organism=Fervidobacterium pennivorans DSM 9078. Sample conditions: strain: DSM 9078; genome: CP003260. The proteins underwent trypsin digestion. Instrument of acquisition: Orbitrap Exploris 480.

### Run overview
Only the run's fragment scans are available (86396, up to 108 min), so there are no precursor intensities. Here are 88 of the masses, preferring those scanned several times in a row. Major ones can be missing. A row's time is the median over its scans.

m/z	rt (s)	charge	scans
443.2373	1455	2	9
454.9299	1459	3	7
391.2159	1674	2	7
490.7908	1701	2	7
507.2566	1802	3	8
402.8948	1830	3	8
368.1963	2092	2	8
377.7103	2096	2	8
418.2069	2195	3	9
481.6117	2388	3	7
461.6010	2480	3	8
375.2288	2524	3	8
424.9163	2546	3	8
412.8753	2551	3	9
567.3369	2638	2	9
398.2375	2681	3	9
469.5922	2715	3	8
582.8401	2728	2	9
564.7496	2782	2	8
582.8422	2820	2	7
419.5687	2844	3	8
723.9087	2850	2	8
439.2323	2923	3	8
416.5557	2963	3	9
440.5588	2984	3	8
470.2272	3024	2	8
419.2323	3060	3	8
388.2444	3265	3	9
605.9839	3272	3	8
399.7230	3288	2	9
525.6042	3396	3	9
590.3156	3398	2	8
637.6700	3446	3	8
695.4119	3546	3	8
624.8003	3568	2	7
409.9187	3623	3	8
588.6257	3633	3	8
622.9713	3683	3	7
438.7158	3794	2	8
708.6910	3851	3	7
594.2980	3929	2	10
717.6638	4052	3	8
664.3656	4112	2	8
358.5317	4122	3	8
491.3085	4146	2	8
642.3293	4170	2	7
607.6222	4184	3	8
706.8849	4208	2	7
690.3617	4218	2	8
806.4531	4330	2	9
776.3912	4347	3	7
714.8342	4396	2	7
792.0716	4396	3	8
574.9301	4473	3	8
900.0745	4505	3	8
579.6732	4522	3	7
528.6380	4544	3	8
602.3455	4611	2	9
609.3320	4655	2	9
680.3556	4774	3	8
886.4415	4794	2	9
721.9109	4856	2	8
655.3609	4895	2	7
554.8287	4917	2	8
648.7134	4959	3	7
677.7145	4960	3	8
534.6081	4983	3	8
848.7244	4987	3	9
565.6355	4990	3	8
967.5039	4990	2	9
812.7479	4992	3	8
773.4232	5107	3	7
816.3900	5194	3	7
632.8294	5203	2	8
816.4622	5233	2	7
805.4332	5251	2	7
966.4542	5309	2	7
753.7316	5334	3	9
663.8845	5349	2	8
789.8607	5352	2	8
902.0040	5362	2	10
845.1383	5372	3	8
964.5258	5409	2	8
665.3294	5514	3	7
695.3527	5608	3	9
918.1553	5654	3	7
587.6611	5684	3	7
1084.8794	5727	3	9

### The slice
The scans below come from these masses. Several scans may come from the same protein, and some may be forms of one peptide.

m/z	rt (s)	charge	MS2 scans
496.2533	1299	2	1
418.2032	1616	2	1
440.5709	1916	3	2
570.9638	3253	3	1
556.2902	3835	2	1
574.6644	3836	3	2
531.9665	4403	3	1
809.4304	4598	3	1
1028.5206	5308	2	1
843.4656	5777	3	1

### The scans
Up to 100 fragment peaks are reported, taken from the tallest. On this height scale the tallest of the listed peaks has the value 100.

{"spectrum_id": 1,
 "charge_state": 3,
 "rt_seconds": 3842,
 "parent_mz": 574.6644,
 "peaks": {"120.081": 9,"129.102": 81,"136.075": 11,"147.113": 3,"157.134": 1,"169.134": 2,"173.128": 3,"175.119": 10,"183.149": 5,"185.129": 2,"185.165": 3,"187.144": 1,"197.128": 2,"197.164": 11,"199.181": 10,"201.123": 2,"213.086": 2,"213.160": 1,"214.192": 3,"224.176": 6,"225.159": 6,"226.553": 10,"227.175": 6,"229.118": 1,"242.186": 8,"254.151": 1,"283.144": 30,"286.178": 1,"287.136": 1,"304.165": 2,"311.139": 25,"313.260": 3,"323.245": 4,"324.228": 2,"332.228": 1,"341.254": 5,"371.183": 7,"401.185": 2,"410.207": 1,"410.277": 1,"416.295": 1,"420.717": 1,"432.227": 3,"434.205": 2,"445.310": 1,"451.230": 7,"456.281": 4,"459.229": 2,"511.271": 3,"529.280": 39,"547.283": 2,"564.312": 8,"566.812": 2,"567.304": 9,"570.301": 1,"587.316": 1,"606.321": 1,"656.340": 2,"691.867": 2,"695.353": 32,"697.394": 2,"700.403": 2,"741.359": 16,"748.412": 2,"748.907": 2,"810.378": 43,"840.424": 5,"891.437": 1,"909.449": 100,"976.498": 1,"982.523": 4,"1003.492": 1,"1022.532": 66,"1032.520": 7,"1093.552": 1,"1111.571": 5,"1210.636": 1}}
What it could be:
1) ILLATVEGDIHDIGKK - 90%
From: Methionine synthase (Ferpe_0975, H9UC42)
Marked peaks:
y1-H2O+: 129.102
y1+: 147.113
a2+: 199.181
b2+: 227.175
y3+: 332.228
y4+: 445.310
y10-H2O++: 547.283
y12++: 656.340
y13++: 691.867
y6+: 697.394
y14++: 748.412
y9+: 982.523
y10-H2O+: 1093.552
y10+: 1111.571
y11+: 1210.636

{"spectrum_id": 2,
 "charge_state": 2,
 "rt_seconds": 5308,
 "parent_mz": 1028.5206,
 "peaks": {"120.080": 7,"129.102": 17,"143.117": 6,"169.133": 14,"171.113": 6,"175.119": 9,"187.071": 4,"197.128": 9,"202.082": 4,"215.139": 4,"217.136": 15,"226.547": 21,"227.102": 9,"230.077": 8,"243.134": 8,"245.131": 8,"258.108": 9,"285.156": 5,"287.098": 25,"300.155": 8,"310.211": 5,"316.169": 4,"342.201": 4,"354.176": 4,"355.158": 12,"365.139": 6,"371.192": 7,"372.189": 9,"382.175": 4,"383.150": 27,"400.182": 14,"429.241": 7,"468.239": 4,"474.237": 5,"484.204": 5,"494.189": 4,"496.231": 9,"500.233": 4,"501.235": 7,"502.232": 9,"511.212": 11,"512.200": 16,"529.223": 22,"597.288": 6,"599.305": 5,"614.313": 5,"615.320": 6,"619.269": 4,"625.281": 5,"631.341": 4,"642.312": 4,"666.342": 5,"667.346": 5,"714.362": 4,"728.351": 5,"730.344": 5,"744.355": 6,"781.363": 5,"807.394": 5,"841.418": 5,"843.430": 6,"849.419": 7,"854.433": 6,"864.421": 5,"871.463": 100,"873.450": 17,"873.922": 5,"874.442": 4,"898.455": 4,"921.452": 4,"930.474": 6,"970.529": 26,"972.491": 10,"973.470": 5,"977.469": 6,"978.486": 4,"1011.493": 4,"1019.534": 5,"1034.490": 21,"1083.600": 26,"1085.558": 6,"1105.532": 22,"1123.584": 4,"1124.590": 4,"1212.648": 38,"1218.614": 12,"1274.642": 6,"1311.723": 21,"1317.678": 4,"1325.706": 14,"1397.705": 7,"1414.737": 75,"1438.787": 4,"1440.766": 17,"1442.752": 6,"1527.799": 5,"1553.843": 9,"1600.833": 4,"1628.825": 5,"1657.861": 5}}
What it could be:
1) DNGIEIPVIAGGASMNGELAK - 99%
From: Methionine synthase (Ferpe_0975, H9UC42)
Marked peaks:
y1-H2O+: 129.102
a2+: 202.082
b2+: 230.077
internal NGI: 285.156
b3+: 287.098
internal GIE: 300.155
internal IPV: 310.211
internal GELA: 371.192
a4+: 372.189
b4-H2O+: 382.175
b4-NH3+: 383.150
b4+: 400.182
b5-H2O+: 511.212
b5-NH3+: 512.200
b5+: 529.223
y6-NH3+: 614.313
b6-NH3+: 625.281
y6+: 631.341
b6+: 642.312
y8+: 849.419
y10+: 977.469
y11+: 1034.490
y12+: 1105.532
y13+: 1218.614
y14+: 1317.678
y15-NH3+: 1397.705
y15+: 1414.737
y16+: 1527.799

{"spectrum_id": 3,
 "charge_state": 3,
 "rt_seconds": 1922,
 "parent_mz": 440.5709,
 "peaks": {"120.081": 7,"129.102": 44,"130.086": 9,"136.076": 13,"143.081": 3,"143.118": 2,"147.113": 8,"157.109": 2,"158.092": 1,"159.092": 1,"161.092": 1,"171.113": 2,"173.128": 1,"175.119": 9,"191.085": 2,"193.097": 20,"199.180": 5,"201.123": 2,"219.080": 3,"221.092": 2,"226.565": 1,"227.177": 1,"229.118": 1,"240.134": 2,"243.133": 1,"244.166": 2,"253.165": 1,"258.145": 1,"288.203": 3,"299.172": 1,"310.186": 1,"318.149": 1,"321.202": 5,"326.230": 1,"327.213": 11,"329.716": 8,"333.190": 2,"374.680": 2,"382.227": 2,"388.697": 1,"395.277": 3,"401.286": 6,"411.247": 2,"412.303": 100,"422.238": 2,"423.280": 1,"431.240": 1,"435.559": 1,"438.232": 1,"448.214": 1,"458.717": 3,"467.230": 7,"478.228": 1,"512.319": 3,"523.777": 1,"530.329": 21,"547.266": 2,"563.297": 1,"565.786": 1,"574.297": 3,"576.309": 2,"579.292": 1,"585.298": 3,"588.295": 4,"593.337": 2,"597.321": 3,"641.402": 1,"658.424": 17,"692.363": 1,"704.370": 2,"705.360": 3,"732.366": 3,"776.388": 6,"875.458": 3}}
What it could be:
1) LLSMVAEKDSAR - 90%
From: Methionine synthase (Ferpe_0975, H9UC42)
Marked peaks:
y1-H2O+: 157.109
y1-NH3+: 158.092
y1+: 175.119
a2+: 199.180
b2+: 227.177
y3+: 333.190
y7++: 388.697
y8++: 438.232
y4+: 448.214
y10++: 547.266
y5+: 576.309
y7+: 776.388
y8+: 875.458

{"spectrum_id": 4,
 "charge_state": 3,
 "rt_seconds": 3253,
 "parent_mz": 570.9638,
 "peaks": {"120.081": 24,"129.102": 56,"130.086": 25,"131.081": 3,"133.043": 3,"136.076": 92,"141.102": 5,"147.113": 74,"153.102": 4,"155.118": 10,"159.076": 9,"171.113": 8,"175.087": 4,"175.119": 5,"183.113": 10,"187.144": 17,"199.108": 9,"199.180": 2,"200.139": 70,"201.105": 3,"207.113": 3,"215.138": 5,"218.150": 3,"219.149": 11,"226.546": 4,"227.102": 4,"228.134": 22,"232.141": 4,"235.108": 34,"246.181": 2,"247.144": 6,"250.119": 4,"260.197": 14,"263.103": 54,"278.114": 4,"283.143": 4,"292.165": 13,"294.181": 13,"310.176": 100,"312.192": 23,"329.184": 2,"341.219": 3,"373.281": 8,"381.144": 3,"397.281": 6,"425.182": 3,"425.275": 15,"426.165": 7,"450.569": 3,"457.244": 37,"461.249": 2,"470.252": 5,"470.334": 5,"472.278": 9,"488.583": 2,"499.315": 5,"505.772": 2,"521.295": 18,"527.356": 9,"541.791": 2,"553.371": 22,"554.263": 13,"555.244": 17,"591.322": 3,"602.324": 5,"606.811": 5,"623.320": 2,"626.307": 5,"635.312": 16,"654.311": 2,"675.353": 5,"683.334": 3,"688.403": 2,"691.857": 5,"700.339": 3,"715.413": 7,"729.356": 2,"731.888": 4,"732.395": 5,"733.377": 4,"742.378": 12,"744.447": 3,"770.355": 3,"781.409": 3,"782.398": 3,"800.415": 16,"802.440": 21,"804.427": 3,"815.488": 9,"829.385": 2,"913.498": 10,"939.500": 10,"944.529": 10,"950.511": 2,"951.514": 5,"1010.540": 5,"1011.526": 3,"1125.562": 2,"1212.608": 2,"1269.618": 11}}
What it could be:
1) NITIGSDAHSLEQIGR - 99%
From: Histidinol-phosphatase (Ferpe_0616, H9UB53)
Marked peaks:
y1+: 175.119
a2+: 200.139
b2+: 228.134
y2+: 232.141
b3+: 329.184
y8-H2O++: 461.249
y8++: 470.252
y9++: 505.772
y5+: 602.324
y12-H2O++: 626.307
y12++: 635.312
b7-H2O+: 683.334
y13++: 691.857
y6+: 715.413
y14-H2O++: 733.377
y14++: 742.378
y7+: 802.440
y8+: 939.500
y9+: 1010.540
y10+: 1125.562
y11+: 1212.608
y12+: 1269.618

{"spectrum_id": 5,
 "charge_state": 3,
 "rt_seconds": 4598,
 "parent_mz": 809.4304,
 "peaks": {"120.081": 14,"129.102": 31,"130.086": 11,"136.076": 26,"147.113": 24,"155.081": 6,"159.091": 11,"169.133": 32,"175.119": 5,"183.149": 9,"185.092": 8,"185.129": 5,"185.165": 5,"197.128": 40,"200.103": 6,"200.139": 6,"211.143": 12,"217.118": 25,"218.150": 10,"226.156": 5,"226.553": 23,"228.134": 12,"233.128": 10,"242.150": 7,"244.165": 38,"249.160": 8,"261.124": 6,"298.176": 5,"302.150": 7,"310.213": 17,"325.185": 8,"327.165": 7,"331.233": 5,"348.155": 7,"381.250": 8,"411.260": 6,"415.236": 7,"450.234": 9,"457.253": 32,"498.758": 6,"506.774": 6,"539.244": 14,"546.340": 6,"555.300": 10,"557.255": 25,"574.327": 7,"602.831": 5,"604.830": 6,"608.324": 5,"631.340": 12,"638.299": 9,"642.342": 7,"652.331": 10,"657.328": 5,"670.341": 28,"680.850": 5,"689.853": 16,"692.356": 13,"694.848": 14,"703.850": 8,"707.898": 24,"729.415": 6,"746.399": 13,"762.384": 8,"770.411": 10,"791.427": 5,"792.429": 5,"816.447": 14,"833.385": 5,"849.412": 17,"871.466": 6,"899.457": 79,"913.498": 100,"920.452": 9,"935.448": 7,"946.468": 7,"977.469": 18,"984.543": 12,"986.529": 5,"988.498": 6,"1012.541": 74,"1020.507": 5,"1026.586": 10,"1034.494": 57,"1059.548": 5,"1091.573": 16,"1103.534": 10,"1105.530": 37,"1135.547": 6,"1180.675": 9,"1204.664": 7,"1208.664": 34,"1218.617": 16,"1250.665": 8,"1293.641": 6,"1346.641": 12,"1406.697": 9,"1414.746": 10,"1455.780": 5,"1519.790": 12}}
Against scan 2, the neutral mass is about 370.24 Da heavier. Recurring here: that scan's y6+, y8+, y10+, y11+, y12+, y13+ and y15+. Shifted by that mass: scan 2's b3+ to 657.328 (b6+ here), b4+ to 770.411 (b7+ here), b5+ to 899.457 (b8+ here), b6+ to 1012.541 (b9+ here).
What it could be:
1) TLRDNGIEIPVIAGGASMNGELAK - 99%
From: Methionine synthase (Ferpe_0975, H9UC42)
Marked peaks:
y1-H2O+: 129.102
y1-NH3+: 130.086
y1+: 147.113
b2-H2O+: 197.128
y2-H2O+: 200.139
y2+: 218.150
internal IAG: 242.150
internal IPV: 310.213
y3+: 331.233
internal PVIA: 381.250
b8++: 450.234
b9++: 506.774
b10++: 555.300
b11++: 604.830
y6+: 631.340
b6+: 657.328
y7+: 762.384
b7+: 770.411
y8+: 849.412
a8+: 871.466
b8+: 899.457
y9+: 920.452
y10+: 977.469
a9+: 984.543
b9+: 1012.541
y11+: 1034.494
b10-H2O+: 1091.573
y12+: 1105.530
a11+: 1180.675
b11+: 1208.664
y13+: 1218.617
y15+: 1414.746

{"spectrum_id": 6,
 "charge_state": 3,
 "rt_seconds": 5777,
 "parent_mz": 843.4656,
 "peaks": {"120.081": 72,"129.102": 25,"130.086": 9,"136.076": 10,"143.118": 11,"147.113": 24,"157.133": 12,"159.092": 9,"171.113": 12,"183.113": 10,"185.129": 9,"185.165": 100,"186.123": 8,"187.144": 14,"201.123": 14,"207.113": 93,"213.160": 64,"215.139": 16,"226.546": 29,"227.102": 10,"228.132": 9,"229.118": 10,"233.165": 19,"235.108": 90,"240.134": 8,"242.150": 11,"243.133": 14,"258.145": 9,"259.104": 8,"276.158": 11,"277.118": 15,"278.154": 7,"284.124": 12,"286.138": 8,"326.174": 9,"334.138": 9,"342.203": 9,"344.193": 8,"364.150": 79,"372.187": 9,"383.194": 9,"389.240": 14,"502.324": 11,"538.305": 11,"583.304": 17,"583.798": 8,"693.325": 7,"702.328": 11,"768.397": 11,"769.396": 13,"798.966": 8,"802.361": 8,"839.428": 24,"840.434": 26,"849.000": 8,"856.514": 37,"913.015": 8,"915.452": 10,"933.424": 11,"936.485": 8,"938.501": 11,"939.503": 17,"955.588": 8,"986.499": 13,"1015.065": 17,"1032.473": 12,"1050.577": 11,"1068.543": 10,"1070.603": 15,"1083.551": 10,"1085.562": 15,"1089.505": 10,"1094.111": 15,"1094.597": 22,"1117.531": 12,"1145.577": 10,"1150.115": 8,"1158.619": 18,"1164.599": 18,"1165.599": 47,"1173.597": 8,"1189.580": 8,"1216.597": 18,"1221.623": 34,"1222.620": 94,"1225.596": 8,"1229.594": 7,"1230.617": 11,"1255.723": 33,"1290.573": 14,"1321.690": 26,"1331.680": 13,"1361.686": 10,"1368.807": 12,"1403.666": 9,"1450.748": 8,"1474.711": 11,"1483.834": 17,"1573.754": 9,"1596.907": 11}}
What it could be:
1) VLESAGFEVIDIGKDVPASVILEK - 99%
From: Methionine synthase (Ferpe_0975, H9UC42)
Marked peaks:
imm. F: 120.081
y1-H2O+: 129.102
y1-NH3+: 130.086
y1+: 147.113
a2+: 185.165
b2+: 213.160
y2-H2O+: 258.145
y2+: 276.158
internal DIG: 286.138
internal GFE: 334.138
b3+: 342.203
internal DVPA: 383.194
y3+: 389.240
y4+: 502.324
y15++: 798.966
y8+: 856.514
y17++: 913.015
y9+: 955.588
y19++: 1015.065
y20++: 1050.577
y10+: 1070.603
y21++: 1094.111
y22-NH3++: 1150.115
y22++: 1158.619
y12+: 1255.723
y13+: 1368.807
y14+: 1483.834
y15+: 1596.907

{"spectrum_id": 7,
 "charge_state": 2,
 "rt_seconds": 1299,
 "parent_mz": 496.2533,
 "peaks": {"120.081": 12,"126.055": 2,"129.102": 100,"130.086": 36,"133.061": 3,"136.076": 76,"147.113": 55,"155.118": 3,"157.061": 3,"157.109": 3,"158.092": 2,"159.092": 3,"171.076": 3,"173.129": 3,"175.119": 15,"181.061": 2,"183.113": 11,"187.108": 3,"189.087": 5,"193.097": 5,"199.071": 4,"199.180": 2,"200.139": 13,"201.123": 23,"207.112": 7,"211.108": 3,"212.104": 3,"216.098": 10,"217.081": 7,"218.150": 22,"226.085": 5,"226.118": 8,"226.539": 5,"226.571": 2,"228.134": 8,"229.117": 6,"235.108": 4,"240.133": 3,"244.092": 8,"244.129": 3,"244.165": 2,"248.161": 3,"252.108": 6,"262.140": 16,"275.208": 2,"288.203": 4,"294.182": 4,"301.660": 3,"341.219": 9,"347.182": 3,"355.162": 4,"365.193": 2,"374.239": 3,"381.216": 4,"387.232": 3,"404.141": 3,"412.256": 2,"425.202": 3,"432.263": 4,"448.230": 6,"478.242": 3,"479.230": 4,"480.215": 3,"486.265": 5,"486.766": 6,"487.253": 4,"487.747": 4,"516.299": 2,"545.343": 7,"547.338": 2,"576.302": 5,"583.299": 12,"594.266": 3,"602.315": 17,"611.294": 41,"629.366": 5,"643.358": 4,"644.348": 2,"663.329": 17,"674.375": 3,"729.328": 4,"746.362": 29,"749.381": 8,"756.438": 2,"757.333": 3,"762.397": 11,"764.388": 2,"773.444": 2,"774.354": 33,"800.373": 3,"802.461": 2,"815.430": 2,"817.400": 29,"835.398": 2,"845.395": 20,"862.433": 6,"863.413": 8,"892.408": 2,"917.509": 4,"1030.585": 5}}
What it could be:
1) RFGSYYAK - 99%
From: Methionine synthase (Ferpe_0975, H9UC42)
Marked peaks:
imm. F: 120.081
y1-H2O+: 129.102
y1-NH3+: 130.086
imm. Y: 136.076
y1+: 147.113
y2-H2O+: 200.139
y2-NH3+: 201.123
internal YA-CO: 207.112
y2+: 218.150
internal YA: 235.108
y3+: 381.216
b4+: 448.230
parent-H2O++: 487.253
a5+: 583.299
b5-NH3+: 594.266
b5+: 611.294
a6+: 746.362
b6-NH3+: 757.333
b6+: 774.354
a7+: 817.400
y7+: 835.398
b7+: 845.395

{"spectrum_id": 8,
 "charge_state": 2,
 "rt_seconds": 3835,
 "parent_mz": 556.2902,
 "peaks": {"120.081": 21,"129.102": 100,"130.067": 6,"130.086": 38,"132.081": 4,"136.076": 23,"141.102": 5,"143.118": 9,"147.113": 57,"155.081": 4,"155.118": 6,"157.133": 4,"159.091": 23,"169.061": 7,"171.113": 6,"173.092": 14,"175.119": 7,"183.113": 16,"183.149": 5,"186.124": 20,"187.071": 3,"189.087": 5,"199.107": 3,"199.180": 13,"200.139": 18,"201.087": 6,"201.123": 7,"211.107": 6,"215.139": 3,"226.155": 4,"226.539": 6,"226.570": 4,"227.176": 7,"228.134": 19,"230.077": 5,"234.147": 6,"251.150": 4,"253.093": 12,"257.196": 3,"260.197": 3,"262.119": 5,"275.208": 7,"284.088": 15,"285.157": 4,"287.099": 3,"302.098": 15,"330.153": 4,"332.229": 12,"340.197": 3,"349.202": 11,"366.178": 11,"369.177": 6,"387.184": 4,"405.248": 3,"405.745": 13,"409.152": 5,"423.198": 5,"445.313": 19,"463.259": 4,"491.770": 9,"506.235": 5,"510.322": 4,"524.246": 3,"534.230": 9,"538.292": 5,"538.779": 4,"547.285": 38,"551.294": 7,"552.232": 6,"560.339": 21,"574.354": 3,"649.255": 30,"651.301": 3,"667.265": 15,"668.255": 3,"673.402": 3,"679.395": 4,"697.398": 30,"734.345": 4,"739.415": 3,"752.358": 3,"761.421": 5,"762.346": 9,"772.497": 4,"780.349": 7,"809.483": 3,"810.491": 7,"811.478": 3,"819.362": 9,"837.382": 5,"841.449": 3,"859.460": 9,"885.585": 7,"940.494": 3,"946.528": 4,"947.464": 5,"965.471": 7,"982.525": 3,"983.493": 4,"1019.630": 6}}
Compared with scan 1, the neutral mass is about 610.41 Da lighter. The peaks in common include scan 1's y1+, y3+, y4+, y6+ and y9+.
What it could be:
1) EGDIHDIGKK - 99%
From: Methionine synthase (Ferpe_0975, H9UC42)
Marked peaks:
y1-H2O+: 129.102
y1-NH3+: 130.086
internal IG-CO: 143.118
y1+: 147.113
b2-H2O+: 169.061
internal IG: 171.113
internal GK: 186.124
b2+: 187.071
internal IH: 251.150
internal HD: 253.093
y2-H2O+: 257.196
y2+: 275.208
b3-H2O+: 284.088
b3+: 302.098
y3+: 332.229
y6-H2O++: 340.197
y6++: 349.202
internal DIH: 366.178
y7++: 405.745
internal GDIH: 423.198
y4+: 445.313
y8++: 463.259
y9++: 491.770
b5-H2O+: 534.230
parent-H2O++: 547.285
y5+: 560.339
b6-H2O+: 649.255
b6+: 667.265
y6-H2O+: 679.395
y6+: 697.398
a7+: 752.358
b7-H2O+: 762.346
b7+: 780.349
y7+: 810.491
b8-H2O+: 819.362
b8+: 837.382
b9-H2O+: 947.464
b9+: 965.471
y9+: 982.525

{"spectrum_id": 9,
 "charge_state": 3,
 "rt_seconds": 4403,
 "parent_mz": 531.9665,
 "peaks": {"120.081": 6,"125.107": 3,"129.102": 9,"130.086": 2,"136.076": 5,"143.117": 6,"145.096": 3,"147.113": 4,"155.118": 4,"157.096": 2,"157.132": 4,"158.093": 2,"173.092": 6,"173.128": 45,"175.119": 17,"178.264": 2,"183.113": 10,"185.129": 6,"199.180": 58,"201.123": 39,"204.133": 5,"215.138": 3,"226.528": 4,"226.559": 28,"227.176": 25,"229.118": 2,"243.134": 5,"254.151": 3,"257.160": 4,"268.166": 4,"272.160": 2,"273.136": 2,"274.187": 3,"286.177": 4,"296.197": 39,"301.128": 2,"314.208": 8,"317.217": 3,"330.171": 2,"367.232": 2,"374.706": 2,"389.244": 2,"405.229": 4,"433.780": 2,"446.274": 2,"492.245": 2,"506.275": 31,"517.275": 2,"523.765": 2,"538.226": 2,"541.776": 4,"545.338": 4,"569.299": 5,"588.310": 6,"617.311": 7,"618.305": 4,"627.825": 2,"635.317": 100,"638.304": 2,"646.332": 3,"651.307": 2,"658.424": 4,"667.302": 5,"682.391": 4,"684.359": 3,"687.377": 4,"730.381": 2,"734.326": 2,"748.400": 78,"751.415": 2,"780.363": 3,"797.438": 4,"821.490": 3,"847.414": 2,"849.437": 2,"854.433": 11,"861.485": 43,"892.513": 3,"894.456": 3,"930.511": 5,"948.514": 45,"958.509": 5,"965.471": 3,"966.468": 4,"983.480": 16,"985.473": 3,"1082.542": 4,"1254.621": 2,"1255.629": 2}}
Against scan 1, the neutral mass is about 128.09 Da lighter. Recurring here: that scan's b2+ and y1+. Moved by the same mass: that scan's y3+ to 204.133 (y2+ here), y4+ to 317.217 (y3+ here), y6+ to 569.299 (y5+ here), y9+ to 854.433 (y8+ here), y10+ to 983.480 (y9+ here).
What it could be:
1) ILLATVEGDIHDIGK - 99%
From: Methionine synthase (Ferpe_0975, H9UC42)
Marked peaks:
y1-H2O+: 129.102
y1-NH3+: 130.086
y1+: 147.113
a2+: 199.180
y2+: 204.133
b2+: 227.176
y3+: 317.217
y9++: 492.245
y10++: 541.776
y5+: 569.299
y12++: 627.825
y6+: 682.391
y13++: 684.359
parent++: 797.438
y8+: 854.433
y9-H2O+: 965.471
y9-NH3+: 966.468
y9+: 983.480
y10+: 1082.542
y12+: 1254.621
y12+ isotope: 1255.629
Further peaks fit a co-eluting peptide: LSLIETMVR/2 at m/z 531.30, with y1+ 175.119, b2+ 201.123, y2+ 274.187, b3+ 314.208, y3+ 405.229, y4+ 506.275, y5+ 635.317, y6+ 748.400, y7+ 861.485, y8+ 948.514

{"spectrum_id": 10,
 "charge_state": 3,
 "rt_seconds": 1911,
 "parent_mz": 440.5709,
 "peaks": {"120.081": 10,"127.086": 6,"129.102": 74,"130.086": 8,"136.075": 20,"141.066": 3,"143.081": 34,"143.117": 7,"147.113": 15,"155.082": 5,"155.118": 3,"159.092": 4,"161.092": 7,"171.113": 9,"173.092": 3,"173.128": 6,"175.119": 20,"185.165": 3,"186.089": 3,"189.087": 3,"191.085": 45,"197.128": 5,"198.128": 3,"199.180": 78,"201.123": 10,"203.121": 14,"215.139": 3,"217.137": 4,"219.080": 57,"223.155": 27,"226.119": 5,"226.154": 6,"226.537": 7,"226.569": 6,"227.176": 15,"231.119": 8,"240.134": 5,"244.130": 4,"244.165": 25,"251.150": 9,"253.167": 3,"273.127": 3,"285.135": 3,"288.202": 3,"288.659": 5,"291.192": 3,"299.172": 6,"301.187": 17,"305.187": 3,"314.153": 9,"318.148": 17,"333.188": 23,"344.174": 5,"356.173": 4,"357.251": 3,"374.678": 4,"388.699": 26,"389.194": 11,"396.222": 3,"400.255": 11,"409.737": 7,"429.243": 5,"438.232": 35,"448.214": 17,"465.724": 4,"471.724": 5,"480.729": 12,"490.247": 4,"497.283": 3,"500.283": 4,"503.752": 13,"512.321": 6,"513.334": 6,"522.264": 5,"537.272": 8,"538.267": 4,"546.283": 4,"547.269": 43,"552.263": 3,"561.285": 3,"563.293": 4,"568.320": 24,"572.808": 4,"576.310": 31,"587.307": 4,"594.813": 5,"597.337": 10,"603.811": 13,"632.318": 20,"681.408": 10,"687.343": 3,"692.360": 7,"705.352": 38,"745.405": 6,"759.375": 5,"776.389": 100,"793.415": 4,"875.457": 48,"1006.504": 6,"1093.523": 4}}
The same precursor as scan 3 and at about the same time. The peaks in common include that scan's y3+, y4+, y5+, y7+, y7++, y8+, y8++ and y10++.
What it could be:
1) LLSMVAEKDSAR - 99%
From: Methionine synthase (Ferpe_0975, H9UC42)
Marked peaks:
internal VA-CO: 143.117
internal VA: 171.113
internal LS-CO: 173.128
y1+: 175.119
internal SM-CO: 191.085
a2+: 199.180
internal LS: 201.123
internal SM: 219.080
b2+: 227.176
internal KD: 244.130
y5++: 288.659
internal SMV: 318.148
y3+: 333.188
y6-H2O++: 344.174
y7++: 388.699
y8++: 438.232
y4+: 448.214
y9++: 503.752
y10-H2O++: 538.267
y10++: 547.269
y5+: 576.310
b6-H2O+: 597.337
y11++: 603.811
y6-H2O+: 687.343
y6+: 705.352
y7+: 776.389
y8+: 875.457
y9+: 1006.504
y10+: 1093.523

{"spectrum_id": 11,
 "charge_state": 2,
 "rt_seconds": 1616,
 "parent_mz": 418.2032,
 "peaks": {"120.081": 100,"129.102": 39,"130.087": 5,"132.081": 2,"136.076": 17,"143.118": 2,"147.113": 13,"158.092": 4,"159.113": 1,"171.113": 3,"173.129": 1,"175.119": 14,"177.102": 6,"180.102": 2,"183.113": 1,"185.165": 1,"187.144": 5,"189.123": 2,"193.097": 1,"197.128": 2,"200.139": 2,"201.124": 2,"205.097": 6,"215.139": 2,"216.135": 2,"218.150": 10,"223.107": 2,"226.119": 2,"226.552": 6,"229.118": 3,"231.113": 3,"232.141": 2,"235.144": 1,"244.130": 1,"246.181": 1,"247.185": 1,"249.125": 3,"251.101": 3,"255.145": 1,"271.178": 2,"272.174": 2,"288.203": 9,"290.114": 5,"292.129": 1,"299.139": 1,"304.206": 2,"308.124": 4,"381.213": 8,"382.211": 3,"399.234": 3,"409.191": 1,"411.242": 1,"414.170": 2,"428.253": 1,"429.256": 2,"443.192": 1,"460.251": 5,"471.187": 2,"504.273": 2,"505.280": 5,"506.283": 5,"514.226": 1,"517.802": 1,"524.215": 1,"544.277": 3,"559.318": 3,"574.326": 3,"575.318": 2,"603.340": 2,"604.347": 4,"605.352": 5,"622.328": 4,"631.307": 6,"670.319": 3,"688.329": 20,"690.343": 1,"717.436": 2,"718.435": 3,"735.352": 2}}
Relative to scan 7, this peptide measures about 156.10 Da lighter. The peaks in common include scan 7's y1+, y2+ and y3+. Shifted by that mass: that scan's b4+ to 292.129 (b3+ here).
What it could be:
1) FGSYYAK - 99%
From: Methionine synthase (Ferpe_0975, H9UC42)
Marked peaks:
imm. F: 120.081
y1-H2O+: 129.102
y1-NH3+: 130.087
imm. Y: 136.076
y1+: 147.113
a2+: 177.102
y2-H2O+: 200.139
y2-NH3+: 201.124
b2+: 205.097
y2+: 218.150
internal SY-CO: 223.107
internal SY: 251.101
internal GSY-H2O: 290.114
b3+: 292.129
internal GSY: 308.124
y3+: 381.213
internal GSYY: 471.187
y4+: 544.277
y5+: 631.307
y6-H2O+: 670.319
y6+: 688.329

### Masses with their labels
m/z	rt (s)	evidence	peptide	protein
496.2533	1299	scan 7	RFGSYYAK	Methionine synthase (H9UC42)
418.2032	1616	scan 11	FGSYYAK	Methionine synthase (H9UC42)
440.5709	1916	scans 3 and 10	LLSMVAEKDSAR	Methionine synthase (H9UC42)
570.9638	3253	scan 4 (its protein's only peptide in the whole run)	NITIGSDAHSLEQIGR	Histidinol-phosphatase (H9UB53) (rests on one peptide)
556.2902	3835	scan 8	EGDIHDIGKK	Methionine synthase (H9UC42)
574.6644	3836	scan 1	ILLATVEGDIHDIGKK	Methionine synthase (H9UC42)
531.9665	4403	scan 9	ILLATVEGDIHDIGK	Methionine synthase (H9UC42)
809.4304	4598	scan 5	TLRDNGIEIPVIAGGASMNGELAK	Methionine synthase (H9UC42)
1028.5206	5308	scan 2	DNGIEIPVIAGGASMNGELAK	Methionine synthase (H9UC42)
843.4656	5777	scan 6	VLESAGFEVIDIGKDVPASVILEK	Methionine synthase (H9UC42)

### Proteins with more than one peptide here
- Scans 1, 2, 3, 5, 6, 7, 8, 9, 10 and 11: 9 peptides of Methionine synthase (Ferpe_0975, H9UC42). These scans cover residues 650-661, 665-680, 685-708 and 736-767 of its 784 residues.